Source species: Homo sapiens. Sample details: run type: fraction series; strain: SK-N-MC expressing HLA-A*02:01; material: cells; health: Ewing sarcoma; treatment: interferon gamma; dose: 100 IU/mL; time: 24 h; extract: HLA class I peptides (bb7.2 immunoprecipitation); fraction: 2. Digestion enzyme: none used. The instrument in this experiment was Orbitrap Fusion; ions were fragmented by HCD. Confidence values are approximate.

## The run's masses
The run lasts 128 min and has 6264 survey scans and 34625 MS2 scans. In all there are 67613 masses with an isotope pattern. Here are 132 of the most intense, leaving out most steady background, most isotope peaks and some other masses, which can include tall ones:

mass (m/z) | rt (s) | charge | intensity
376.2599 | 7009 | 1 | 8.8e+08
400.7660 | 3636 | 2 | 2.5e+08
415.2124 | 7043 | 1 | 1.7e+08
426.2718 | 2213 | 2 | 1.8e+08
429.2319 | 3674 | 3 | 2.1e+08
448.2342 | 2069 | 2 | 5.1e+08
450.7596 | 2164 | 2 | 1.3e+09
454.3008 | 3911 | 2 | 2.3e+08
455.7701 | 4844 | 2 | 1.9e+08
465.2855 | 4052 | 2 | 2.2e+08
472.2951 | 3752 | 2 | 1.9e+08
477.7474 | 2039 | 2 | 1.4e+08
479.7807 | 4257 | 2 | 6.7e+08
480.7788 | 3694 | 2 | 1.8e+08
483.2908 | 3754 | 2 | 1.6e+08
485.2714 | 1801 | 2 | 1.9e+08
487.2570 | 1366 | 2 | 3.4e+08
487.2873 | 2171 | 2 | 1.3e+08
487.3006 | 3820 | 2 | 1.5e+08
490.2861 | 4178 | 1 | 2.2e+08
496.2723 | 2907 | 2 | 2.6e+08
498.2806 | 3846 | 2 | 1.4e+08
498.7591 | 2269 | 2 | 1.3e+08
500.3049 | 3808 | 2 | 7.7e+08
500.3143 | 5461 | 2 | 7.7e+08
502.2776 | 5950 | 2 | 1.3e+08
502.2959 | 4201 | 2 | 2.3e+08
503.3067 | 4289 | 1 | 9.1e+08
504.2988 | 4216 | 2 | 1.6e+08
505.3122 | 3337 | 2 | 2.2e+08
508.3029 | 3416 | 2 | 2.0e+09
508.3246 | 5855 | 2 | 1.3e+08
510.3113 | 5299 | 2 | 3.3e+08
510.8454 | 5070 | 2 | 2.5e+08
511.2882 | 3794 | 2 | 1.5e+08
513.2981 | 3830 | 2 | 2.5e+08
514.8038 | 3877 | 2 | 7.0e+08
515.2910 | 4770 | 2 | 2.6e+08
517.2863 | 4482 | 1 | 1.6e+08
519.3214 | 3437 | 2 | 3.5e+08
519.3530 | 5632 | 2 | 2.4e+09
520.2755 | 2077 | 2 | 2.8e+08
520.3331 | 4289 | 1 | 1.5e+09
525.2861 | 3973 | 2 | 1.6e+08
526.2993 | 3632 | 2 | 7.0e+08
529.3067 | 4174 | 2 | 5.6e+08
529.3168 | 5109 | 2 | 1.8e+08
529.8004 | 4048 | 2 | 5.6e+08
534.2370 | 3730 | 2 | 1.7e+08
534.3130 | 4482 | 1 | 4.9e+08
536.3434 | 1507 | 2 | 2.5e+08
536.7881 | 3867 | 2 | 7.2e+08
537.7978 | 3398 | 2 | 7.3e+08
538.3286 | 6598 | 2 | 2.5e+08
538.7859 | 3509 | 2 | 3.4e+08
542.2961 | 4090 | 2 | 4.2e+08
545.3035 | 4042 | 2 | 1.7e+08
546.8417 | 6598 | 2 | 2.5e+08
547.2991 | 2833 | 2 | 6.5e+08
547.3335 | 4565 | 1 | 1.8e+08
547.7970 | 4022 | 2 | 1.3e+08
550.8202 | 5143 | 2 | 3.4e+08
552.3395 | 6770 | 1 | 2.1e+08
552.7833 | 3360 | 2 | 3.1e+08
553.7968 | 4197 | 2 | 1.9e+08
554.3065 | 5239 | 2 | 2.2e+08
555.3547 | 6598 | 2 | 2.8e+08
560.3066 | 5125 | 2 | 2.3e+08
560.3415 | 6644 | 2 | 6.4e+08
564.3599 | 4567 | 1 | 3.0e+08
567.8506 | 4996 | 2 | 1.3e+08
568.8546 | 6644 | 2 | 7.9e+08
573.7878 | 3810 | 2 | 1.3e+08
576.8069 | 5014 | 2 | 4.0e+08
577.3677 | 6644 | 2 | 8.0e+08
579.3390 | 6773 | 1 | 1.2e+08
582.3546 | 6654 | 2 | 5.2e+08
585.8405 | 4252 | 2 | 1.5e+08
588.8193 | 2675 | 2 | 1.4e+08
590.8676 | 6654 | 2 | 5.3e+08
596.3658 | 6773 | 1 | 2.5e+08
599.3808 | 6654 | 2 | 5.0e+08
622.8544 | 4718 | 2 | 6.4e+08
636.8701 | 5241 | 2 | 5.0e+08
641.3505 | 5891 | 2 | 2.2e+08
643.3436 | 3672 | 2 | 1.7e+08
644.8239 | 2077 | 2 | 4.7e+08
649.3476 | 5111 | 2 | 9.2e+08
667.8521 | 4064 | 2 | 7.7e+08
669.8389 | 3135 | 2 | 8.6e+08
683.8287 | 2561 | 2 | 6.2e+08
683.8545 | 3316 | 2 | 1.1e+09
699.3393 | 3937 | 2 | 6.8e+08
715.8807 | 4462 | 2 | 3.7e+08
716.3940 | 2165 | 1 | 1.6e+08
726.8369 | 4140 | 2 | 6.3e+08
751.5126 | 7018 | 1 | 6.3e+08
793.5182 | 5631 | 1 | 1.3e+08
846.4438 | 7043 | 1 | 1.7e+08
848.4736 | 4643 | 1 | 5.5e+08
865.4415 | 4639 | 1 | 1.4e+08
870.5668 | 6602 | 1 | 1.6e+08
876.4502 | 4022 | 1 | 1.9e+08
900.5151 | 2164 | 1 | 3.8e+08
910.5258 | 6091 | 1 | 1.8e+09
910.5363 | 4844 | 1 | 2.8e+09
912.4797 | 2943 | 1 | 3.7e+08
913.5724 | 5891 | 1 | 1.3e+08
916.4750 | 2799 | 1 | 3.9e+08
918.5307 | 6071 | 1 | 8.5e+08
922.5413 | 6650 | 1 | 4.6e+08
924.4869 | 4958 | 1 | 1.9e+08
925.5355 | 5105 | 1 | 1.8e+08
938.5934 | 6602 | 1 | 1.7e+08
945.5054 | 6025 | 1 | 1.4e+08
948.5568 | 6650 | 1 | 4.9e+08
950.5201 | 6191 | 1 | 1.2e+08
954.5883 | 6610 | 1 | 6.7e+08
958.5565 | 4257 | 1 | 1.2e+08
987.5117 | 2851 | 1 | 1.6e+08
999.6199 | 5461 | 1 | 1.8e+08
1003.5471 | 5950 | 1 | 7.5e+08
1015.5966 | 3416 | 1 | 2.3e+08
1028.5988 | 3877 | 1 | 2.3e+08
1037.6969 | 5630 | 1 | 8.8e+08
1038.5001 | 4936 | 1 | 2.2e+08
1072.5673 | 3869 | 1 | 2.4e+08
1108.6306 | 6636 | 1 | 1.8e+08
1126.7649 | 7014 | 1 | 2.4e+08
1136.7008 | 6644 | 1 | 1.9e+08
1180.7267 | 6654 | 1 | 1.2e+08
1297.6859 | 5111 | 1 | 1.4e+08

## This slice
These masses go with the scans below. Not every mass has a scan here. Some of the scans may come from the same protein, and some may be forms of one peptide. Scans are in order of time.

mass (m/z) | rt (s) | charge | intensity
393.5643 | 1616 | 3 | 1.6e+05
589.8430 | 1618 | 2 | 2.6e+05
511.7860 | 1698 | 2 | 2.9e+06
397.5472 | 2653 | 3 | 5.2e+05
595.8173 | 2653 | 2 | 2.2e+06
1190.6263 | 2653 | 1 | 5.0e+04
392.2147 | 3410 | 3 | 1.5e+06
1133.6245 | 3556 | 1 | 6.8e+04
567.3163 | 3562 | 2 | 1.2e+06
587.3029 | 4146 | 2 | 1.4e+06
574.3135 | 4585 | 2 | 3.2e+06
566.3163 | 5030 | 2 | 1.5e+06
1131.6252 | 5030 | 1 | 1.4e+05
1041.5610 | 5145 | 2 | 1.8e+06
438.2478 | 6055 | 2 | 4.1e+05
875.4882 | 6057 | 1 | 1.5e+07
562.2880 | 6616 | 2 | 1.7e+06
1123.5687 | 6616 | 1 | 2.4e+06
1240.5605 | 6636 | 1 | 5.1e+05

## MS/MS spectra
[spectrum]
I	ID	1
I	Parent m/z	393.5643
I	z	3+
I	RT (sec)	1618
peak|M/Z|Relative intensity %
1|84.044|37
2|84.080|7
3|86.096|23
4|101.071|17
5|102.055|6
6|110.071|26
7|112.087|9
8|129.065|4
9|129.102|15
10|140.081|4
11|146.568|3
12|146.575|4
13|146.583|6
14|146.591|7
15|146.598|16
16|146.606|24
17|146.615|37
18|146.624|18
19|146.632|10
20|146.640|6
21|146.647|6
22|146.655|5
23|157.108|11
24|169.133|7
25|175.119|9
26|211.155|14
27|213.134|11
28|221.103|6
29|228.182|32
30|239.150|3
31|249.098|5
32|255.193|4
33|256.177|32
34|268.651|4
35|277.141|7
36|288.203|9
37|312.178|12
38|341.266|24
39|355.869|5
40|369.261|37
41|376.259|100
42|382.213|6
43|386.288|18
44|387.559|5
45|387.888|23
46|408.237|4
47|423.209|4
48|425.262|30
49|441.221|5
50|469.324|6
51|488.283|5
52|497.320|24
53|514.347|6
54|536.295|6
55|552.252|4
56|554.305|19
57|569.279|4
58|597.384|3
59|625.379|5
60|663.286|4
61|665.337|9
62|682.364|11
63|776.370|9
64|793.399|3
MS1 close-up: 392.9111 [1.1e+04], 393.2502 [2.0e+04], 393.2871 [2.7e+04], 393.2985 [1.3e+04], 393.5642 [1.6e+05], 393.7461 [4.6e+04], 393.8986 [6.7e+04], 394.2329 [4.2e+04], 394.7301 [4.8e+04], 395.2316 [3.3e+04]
Fragment annotation: 288.203 y2 | 425.262 y3 | 213.134 y3++ | 554.305 y4 | 682.364 y5 | 256.177 b2 | 369.261 b3 | 497.320 b4 | 625.379 b5 | 408.237 y3-NH3 | 536.295 y4-H2O | 268.651 y4-H2O++ | 665.337 y5-NH3 | 793.399 y6-NH3 | 239.150 b2-NH3 | 228.182 a2 | 341.266 a3 | 469.324 a4 | 597.384 a5 | 387.559 prec-H2O+++ | 387.888 prec-NH3+++ | 423.209 int EHR | 84.044 imm(E-H2O) | 86.096 imm(L/I) | 101.071 imm(Q) | 102.055 imm(E) | 110.071 imm(H) | 112.087 imm(R-NH3)
Putative IDs:
- RVLQQEHRL (prob. 99%)
Protein: Protein mono-ADP-ribosyltransferase PARP10 (PARP10, Q53GL7)

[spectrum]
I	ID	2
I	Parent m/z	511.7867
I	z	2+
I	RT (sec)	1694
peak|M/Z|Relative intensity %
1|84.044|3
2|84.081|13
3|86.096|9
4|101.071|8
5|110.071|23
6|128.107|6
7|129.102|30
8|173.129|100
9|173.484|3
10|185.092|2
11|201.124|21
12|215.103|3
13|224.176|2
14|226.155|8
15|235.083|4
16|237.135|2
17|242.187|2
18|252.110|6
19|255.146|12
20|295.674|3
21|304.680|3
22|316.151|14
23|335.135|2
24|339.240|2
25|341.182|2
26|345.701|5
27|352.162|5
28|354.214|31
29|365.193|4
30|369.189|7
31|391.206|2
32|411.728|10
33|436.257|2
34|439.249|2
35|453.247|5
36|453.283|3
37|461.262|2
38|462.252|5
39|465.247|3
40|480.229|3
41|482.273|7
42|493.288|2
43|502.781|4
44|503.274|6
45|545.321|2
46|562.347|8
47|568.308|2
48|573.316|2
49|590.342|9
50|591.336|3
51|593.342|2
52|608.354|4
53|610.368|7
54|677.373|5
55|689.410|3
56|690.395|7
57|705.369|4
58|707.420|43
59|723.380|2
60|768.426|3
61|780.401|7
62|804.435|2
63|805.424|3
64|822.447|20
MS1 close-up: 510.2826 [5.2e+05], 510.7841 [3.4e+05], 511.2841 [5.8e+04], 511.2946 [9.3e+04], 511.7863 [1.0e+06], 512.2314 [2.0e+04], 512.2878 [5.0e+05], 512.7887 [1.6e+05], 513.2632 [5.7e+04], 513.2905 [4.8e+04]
Fragment annotation: 255.146 y2 | 369.189 y3 | 482.273 y4 | 610.368 y5 | 707.420 y6 | 354.214 y6++ | 822.447 y7 | 411.728 y7++ | 461.262 y8++ | 201.124 b2 | 316.151 b3 | 768.426 b7 | 453.247 b8++ | 237.135 y2-H2O | 352.162 y3-NH3 | 465.247 y4-NH3 | 593.342 y5-NH3 | 690.395 y6-NH3 | 345.701 y6-NH3++ | 804.435 y7-H2O | 805.424 y7-NH3 | 173.129 a2 | 502.781 prec-H2O++ | 503.274 prec-NH3++ | 215.103 int VD | 226.155 int PK | 242.187 int KL | 252.110 int NH | 339.240 int PKL | 341.182 int DPK | 365.193 int LNH | 453.283 int PKLN | 493.288 int KLNH | 590.342 int PKLNH | 84.081 imm(K-NH3) | 86.096 imm(L/I) | 110.071 imm(H)
Putative IDs:
- TVDPKLNHV (prob. 99%)
Protein: Serine/arginine-rich splicing factor 11 (SRSF11, Q05519)

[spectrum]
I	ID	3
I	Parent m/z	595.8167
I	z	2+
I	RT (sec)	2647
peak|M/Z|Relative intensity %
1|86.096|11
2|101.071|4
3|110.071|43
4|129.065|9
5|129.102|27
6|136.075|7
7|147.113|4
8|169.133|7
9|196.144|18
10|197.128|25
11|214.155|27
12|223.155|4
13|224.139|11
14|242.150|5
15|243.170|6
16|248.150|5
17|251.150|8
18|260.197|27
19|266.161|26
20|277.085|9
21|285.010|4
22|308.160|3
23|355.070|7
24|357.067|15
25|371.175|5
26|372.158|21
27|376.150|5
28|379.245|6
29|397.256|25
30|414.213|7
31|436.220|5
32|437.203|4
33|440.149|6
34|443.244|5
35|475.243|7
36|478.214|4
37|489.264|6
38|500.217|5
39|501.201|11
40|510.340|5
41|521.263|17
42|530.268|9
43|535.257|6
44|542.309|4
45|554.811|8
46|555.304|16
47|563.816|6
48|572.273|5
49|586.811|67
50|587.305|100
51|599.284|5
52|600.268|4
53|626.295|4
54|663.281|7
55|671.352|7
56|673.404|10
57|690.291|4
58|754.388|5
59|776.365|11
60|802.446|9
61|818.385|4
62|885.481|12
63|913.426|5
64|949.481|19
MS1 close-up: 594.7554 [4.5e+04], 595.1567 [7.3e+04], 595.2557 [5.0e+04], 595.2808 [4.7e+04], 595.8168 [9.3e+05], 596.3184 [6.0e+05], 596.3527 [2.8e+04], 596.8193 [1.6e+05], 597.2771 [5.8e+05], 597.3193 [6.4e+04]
Fragment annotation: 260.197 y2 | 397.256 y3 | 510.340 y4 | 673.404 y5 | 802.446 y6 | 949.481 y7 | 475.243 y7++ | 242.150 b2 | 530.268 b8++ | 243.170 y2-NH3 | 379.245 y3-H2O | 885.481 y7-CH4SO | 443.244 y7-CH4SO++ | 224.139 b2-H2O | 371.175 b3-H2O | 372.158 b3-NH3 | 500.217 b4-H2O | 501.201 b4-NH3 | 663.281 b5-H2O | 776.365 b6-H2O | 913.426 b7-H2O | 521.263 b8-H2O++ | 101.071 a1 | 214.155 a2 | 563.816 prec-CH4SO++ | 586.811 prec-H2O++ | 587.305 prec-NH3++ | 223.155 int IH-CO | 251.150 int IH | 266.161 int HK | 277.085 int M[Oxidation]E | 414.213 int YIH | 440.149 int M[Oxidation]EY | 542.309 int YIHK | 86.096 imm(L/I) | 110.071 imm(H) | 136.075 imm(Y)
Putative IDs:
- QIM[Oxidation]EYIHKI (prob. 99%)
Protein: Rho guanine nucleotide exchange factor 12 (ARHGEF12, Q9NZN5)

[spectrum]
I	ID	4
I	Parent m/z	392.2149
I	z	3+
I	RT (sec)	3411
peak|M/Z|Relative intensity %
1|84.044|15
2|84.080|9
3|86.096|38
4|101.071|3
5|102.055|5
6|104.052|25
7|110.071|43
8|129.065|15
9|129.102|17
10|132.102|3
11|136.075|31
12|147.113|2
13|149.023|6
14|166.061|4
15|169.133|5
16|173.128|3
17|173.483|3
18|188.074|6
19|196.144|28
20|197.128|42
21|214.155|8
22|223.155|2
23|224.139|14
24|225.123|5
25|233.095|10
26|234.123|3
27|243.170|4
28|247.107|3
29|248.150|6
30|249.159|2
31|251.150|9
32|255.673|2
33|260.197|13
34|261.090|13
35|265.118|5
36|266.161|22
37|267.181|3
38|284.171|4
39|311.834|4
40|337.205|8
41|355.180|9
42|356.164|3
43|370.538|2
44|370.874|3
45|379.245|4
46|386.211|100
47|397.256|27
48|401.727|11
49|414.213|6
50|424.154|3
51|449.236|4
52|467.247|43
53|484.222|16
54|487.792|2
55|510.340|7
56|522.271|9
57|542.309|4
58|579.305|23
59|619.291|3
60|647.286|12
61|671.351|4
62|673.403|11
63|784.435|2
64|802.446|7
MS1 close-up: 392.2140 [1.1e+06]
Relative to scan 3, the neutral mass is about 16.00 Da lighter. Shared peaks include that scan's y2, y3, y4, y5 and y6. Shifted by that mass, divided by the ion's charge: that scan's b8++ to 522.271, y7++ to 467.247.
Fragment annotation: 132.102 y1 | 260.197 y2 | 397.256 y3 | 510.340 y4 | 255.673 y4++ | 673.403 y5 | 337.205 y5++ | 802.446 y6 | 401.727 y6++ | 467.247 y7++ | 311.834 y7+++ | 522.271 b8++ | 243.170 y2-NH3 | 379.245 y3-H2O | 784.435 y6-H2O | 224.139 b2-H2O | 225.123 b2-NH3 | 355.180 b3-H2O | 356.164 b3-NH3 | 484.222 b4-H2O | 647.286 b5-H2O | 101.071 a1 | 214.155 a2 | 386.211 prec-H2O+++ | 223.155 int IH-CO | 233.095 int ME-CO | 251.150 int IH | 261.090 int ME | 266.161 int HK | 414.213 int YIH | 424.154 int MEY | 542.309 int YIHK | 84.044 imm(E-H2O) | 84.080 imm(K-NH3) | 86.096 imm(L/I) | 102.055 imm(E) | 104.052 imm(M) | 110.071 imm(H) | 136.075 imm(Y)
Putative IDs:
- QIMEYIHKI (prob. 99%)
Protein: Rho guanine nucleotide exchange factor 12 (ARHGEF12, Q9NZN5)

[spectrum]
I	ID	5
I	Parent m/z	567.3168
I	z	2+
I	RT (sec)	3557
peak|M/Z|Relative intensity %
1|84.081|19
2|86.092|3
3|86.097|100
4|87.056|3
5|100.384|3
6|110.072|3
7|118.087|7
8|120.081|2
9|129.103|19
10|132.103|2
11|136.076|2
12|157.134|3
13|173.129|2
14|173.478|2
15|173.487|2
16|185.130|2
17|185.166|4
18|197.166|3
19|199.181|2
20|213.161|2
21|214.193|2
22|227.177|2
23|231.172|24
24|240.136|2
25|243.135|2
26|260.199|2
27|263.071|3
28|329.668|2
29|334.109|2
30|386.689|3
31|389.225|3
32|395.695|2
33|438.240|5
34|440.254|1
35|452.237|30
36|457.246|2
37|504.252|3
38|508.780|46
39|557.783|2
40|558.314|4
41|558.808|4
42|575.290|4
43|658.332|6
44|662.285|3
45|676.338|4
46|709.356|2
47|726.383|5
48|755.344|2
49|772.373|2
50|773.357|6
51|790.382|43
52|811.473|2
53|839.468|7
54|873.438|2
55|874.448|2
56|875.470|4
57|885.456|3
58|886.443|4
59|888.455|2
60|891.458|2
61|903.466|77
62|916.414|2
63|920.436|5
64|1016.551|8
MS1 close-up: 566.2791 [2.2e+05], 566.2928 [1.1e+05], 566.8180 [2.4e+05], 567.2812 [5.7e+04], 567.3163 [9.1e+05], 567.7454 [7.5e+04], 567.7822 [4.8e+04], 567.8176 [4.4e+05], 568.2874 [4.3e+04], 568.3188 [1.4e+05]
Fragment annotation: 118.087 y1 | 231.172 y2 | 389.225 b3 | 504.252 b4 | 575.290 b5 | 676.338 b6 | 790.382 b7 | 395.695 b7++ | 903.466 b8 | 452.237 b8++ | 1016.551 b9 | 508.780 b9++ | 213.161 y2-H2O | 440.254 b4-CH4SO | 658.332 b6-H2O | 329.668 b6-H2O++ | 726.383 b7-CH4SO | 772.373 b7-H2O | 773.357 b7-NH3 | 386.689 b7-H2O++ | 839.468 b8-CH4SO | 885.456 b8-H2O | 886.443 b8-NH3 | 214.193 a2 | 875.470 a8 | 558.314 prec-H2O++ | 558.808 prec-NH3++ | 199.181 int IL-CO | 227.177 int IL | 263.071 int M[Oxidation]D | 334.109 int M[Oxidation]DA | 84.081 imm(K-NH3) | 86.097 imm(L/I) | 87.056 imm(N)
Putative IDs:
- KIM[Oxidation]DATNILV (prob. 99%)
Protein: Signal transducer and activator of transcription 3 (STAT3, P40763)

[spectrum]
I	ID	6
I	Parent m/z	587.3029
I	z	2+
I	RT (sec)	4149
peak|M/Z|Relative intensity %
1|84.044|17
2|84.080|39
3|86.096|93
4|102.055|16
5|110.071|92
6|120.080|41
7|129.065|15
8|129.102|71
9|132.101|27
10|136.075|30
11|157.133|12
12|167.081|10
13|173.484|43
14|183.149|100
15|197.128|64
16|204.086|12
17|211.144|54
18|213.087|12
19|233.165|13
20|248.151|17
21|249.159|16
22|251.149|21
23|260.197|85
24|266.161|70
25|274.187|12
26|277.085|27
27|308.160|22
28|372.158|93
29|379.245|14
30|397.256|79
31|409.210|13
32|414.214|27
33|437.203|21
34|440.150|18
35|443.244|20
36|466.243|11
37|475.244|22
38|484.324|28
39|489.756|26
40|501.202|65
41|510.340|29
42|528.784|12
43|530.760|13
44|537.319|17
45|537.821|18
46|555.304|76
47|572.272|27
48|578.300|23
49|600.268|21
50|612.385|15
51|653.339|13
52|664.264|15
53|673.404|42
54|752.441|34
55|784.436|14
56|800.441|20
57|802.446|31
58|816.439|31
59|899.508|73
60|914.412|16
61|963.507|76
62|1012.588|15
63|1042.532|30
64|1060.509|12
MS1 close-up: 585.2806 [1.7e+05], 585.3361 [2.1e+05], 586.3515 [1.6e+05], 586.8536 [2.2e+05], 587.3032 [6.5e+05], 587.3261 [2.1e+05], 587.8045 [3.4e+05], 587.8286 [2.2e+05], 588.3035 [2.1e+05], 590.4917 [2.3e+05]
Compared with scan 3, this peptide measures about 17.03 Da lighter. Shared peaks include that scan's y2, y3, y4, y5, y6 and y7++.
Fragment annotation: 132.101 y1 | 260.197 y2 | 397.256 y3 | 510.340 y4 | 673.404 y5 | 802.446 y6 | 475.244 y7++ | 372.158 b3 | 501.202 b4 | 664.264 b5 | 914.412 b7 | 379.245 y3-H2O | 784.436 y6-H2O | 443.244 y7-CH4SO++ | 466.243 y7-H2O++ | 308.160 b3-CH4SO | 437.203 b4-CH4SO | 600.268 b5-CH4SO | 84.044 a1 | 197.128 a2 | 555.304 prec-CH4SO++ | 578.300 prec-H2O++ | 414.214 int YIH | 440.150 int M[Oxidation]EY | 84.080 imm(K-NH3) | 86.096 imm(L/I) | 102.055 imm(E) | 110.071 imm(H) | 136.075 imm(Y)
Putative IDs:
- [Gln->pyro-Glu]-QIM[Oxidation]EYIHKI (prob. 99%)
Protein: Rho guanine nucleotide exchange factor 12 (ARHGEF12, Q9NZN5)

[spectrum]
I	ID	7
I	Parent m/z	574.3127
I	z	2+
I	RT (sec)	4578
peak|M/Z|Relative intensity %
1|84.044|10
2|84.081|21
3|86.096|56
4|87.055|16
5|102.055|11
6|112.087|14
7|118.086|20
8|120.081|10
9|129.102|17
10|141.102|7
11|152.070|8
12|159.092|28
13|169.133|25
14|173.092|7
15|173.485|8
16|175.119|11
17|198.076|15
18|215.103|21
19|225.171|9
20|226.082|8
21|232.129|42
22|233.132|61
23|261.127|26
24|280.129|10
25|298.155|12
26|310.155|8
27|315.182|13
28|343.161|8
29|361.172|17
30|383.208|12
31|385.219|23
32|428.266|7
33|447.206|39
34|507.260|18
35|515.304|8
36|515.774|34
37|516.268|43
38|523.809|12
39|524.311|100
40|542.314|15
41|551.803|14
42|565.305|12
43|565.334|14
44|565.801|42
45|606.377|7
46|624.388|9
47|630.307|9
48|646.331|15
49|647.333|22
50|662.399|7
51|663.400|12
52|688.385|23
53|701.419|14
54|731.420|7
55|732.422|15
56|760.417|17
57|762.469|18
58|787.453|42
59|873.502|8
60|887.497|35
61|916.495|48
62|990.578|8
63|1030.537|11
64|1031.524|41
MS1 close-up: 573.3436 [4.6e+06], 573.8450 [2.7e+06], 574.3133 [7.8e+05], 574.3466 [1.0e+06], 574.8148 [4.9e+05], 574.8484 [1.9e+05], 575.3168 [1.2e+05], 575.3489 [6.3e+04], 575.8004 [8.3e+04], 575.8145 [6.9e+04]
Fragment annotation: 118.086 y1 | 232.129 y2 | 361.172 y3 | 701.419 y6 | 887.497 y7 | 261.127 b2 | 447.206 b3 | 688.385 b5 | 787.453 b6 | 916.495 b7 | 1030.537 b8 | 515.774 b8++ | 215.103 y2-NH3 | 343.161 y3-H2O | 383.208 b3-CH4SO | 624.388 b5-CH4SO | 507.260 b8-NH3++ | 233.132 a2 | 542.314 prec-CH4SO++ | 565.305 prec-H2O++ | 565.801 prec-NH3++ | 315.182 int WK | 428.266 int LWK | 84.044 imm(E-H2O) | 84.081 imm(K-NH3) | 86.096 imm(L/I) | 87.055 imm(N) | 102.055 imm(E) | 159.092 imm(W)
Putative IDs:
- M[Oxidation]LWKLVENV (prob. 99%)
Protein: Transcription factor AP-2-beta (TFAP2B, Q92481)

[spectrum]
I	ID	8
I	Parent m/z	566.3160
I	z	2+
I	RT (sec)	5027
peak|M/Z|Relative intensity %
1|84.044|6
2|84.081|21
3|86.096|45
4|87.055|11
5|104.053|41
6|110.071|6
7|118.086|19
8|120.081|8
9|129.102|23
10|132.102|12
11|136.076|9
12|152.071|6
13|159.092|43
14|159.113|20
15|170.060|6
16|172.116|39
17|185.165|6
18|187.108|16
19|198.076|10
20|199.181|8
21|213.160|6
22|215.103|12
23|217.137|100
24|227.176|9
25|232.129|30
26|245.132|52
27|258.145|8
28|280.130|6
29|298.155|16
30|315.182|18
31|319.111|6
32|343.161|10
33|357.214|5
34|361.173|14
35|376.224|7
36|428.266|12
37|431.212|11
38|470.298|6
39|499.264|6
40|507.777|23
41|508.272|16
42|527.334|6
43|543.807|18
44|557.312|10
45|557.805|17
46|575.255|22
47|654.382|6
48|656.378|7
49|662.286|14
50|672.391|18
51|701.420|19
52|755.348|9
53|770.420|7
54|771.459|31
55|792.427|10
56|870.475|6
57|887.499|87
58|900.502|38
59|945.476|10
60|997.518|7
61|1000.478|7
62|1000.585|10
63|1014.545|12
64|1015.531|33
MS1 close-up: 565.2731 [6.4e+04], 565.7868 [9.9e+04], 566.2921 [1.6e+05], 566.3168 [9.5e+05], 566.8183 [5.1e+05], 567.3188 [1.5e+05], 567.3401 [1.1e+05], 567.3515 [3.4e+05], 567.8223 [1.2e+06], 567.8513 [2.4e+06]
Relative to scan 7, this peptide measures about 15.99 Da lighter. Recurring here: that scan's y1, y2, y3, y6 and y7. Moved by the same mass: scan 7's b2 to 245.132, b3 to 431.212, b5 to 672.391, b6 to 771.459, b7 to 900.502.
Fragment annotation: 118.086 y1 | 232.129 y2 | 361.173 y3 | 701.420 y6 | 887.499 y7 | 1000.585 y8 | 245.132 b2 | 431.212 b3 | 672.391 b5 | 771.459 b6 | 900.502 b7 | 1014.545 b8 | 507.777 b8++ | 215.103 y2-NH3 | 343.161 y3-H2O | 870.475 y7-NH3 | 654.382 b5-H2O | 997.518 b8-NH3 | 499.264 b8-NH3++ | 217.137 a2 | 557.312 prec-H2O++ | 557.805 prec-NH3++ | 185.165 int LV-CO | 213.160 int LV | 315.182 int WK | 428.266 int LWK | 470.298 int KLVE | 527.334 int WKLV | 84.044 imm(E-H2O) | 84.081 imm(K-NH3) | 86.096 imm(L/I) | 87.055 imm(N) | 104.053 imm(M) | 159.092 imm(W)
Putative IDs:
- MLWKLVENV (prob. 99%)
Protein: Transcription factor AP-2-beta (TFAP2B, Q92481)

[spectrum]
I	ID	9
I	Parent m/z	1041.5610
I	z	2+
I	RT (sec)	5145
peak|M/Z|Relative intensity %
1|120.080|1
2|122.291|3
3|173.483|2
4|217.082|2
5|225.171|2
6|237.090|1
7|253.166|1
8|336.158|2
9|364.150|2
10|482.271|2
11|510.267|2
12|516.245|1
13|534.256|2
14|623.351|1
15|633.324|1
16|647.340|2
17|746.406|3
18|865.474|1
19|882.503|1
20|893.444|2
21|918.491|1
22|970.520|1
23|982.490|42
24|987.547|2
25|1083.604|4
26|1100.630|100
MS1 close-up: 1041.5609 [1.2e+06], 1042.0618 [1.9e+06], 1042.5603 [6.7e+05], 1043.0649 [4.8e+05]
Fragment annotation: no ion series assigned
Putative IDs: unidentified

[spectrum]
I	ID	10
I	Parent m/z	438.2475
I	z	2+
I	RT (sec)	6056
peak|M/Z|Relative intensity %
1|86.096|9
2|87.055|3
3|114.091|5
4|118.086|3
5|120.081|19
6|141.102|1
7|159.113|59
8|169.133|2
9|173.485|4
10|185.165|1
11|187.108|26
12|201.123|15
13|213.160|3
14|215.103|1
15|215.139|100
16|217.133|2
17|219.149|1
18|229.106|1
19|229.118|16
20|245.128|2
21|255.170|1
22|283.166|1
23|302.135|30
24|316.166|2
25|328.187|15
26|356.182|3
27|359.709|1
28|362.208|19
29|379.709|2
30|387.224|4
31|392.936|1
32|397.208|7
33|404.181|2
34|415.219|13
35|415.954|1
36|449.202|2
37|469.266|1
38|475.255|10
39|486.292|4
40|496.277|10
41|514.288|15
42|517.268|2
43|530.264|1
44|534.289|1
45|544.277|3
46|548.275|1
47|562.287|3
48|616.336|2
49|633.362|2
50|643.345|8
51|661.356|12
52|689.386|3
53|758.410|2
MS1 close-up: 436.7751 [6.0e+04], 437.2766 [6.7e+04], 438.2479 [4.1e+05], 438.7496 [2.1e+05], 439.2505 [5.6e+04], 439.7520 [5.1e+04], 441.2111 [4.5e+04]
Fragment annotation: 118.086 y1 | 215.139 y2 | 362.208 y3 | 689.386 y6 | 187.108 b2 | 302.135 b3 | 415.219 b4 | 514.288 b5 | 661.356 b6 | 758.410 b7 | 397.208 b4-H2O | 496.277 b5-H2O | 643.345 b6-H2O | 159.113 a2 | 387.224 a4 | 486.292 a5 | 633.362 a6 | 185.165 int LV-CO | 201.123 int DL-CO | 213.160 int LV | 215.103 int VD | 217.133 int FP-CO | 229.118 int DL | 245.128 int FP | 328.187 int VDL | 475.255 int DLVF | 86.096 imm(L/I) | 120.081 imm(F)
Putative IDs:
- SVDLVFPV (prob. 99%)
Protein: A-kinase-interacting protein 1 (AKIP1, Q9NQ31)

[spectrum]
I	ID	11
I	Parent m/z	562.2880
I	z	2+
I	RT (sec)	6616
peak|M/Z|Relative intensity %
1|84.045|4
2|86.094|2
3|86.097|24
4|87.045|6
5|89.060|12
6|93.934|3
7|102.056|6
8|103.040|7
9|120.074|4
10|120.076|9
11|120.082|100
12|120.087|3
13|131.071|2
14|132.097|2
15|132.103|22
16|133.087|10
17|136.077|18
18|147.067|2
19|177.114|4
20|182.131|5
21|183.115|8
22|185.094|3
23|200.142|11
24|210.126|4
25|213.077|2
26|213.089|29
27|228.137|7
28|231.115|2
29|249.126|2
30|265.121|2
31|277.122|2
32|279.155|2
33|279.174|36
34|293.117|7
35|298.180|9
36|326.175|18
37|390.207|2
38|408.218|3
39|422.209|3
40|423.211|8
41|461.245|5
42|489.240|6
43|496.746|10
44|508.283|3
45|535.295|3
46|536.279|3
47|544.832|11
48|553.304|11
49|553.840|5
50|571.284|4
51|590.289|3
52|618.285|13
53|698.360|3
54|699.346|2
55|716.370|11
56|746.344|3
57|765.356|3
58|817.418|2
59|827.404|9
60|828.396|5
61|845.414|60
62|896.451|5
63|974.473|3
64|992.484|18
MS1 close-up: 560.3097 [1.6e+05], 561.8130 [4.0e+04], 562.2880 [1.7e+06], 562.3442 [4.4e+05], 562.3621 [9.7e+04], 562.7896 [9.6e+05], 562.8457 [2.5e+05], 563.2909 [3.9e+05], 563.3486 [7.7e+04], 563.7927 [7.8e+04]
Fragment annotation: 132.103 y1 | 279.174 y2 | 408.218 y3 | 571.284 y4 | 896.451 y7 | 228.137 b2 | 553.304 b5 | 716.370 b6 | 845.414 b7 | 992.484 b8 | 390.207 y3-H2O | 210.126 b2-H2O | 422.209 b4-H2O | 535.295 b5-H2O | 536.279 b5-NH3 | 698.360 b6-H2O | 699.346 b6-NH3 | 827.404 b7-H2O | 974.473 b8-H2O | 200.142 a2 | 817.418 a7 | 185.094 int PD-CO | 213.089 int PD | 249.126 int EF-CO | 265.121 int YE-CO | 277.122 int EF | 293.117 int YE | 326.175 int PDI | 489.240 int PDIY | 618.285 int PDIYE | 765.356 int PDIYEF | 84.045 imm(E-H2O) | 86.097 imm(L/I) | 102.056 imm(E) | 120.082 imm(F) | 136.077 imm(Y)
Putative IDs:
- QVPDIYEFL (prob. 99%)
Protein: CASP8-associated protein 2 (CASP8AP2, Q9UKL3)

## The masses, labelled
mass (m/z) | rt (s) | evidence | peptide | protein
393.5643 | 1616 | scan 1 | RVLQQEHRL | PARP10
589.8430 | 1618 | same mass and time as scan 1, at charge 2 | RVLQQEHRL | PARP10
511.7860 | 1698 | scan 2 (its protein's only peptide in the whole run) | TVDPKLNHV | SRSF11 (rests on one peptide)
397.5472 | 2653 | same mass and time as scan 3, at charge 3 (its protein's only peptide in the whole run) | QIM[Oxidation]EYIHKI | ARHGEF12 (rests on one peptide)
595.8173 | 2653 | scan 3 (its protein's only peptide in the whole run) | QIM[Oxidation]EYIHKI | ARHGEF12 (rests on one peptide)
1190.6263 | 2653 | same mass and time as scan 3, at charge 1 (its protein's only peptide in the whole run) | QIM[Oxidation]EYIHKI | ARHGEF12 (rests on one peptide)
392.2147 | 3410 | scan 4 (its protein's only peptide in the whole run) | QIMEYIHKI | ARHGEF12 (rests on one peptide)
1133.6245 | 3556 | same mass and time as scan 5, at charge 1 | KIM[Oxidation]DATNILV | STAT3
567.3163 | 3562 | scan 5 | KIM[Oxidation]DATNILV | STAT3
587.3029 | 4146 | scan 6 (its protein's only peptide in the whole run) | [Gln->pyro-Glu]-QIM[Oxidation]EYIHKI | ARHGEF12 (rests on one peptide)
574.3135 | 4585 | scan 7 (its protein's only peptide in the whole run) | M[Oxidation]LWKLVENV | TFAP2B (rests on one peptide)
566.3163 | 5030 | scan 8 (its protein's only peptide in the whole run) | MLWKLVENV | TFAP2B (rests on one peptide)
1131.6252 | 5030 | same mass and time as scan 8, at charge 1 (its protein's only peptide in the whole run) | MLWKLVENV | TFAP2B (rests on one peptide)
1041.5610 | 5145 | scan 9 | unknown | -
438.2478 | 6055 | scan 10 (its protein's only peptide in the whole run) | SVDLVFPV | AKIP1 (rests on one peptide)
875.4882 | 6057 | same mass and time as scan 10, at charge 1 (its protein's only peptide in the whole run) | SVDLVFPV | AKIP1 (rests on one peptide)
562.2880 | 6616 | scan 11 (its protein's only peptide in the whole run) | QVPDIYEFL | CASP8AP2 (rests on one peptide)
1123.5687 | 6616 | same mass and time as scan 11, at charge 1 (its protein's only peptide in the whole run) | QVPDIYEFL | CASP8AP2 (rests on one peptide)
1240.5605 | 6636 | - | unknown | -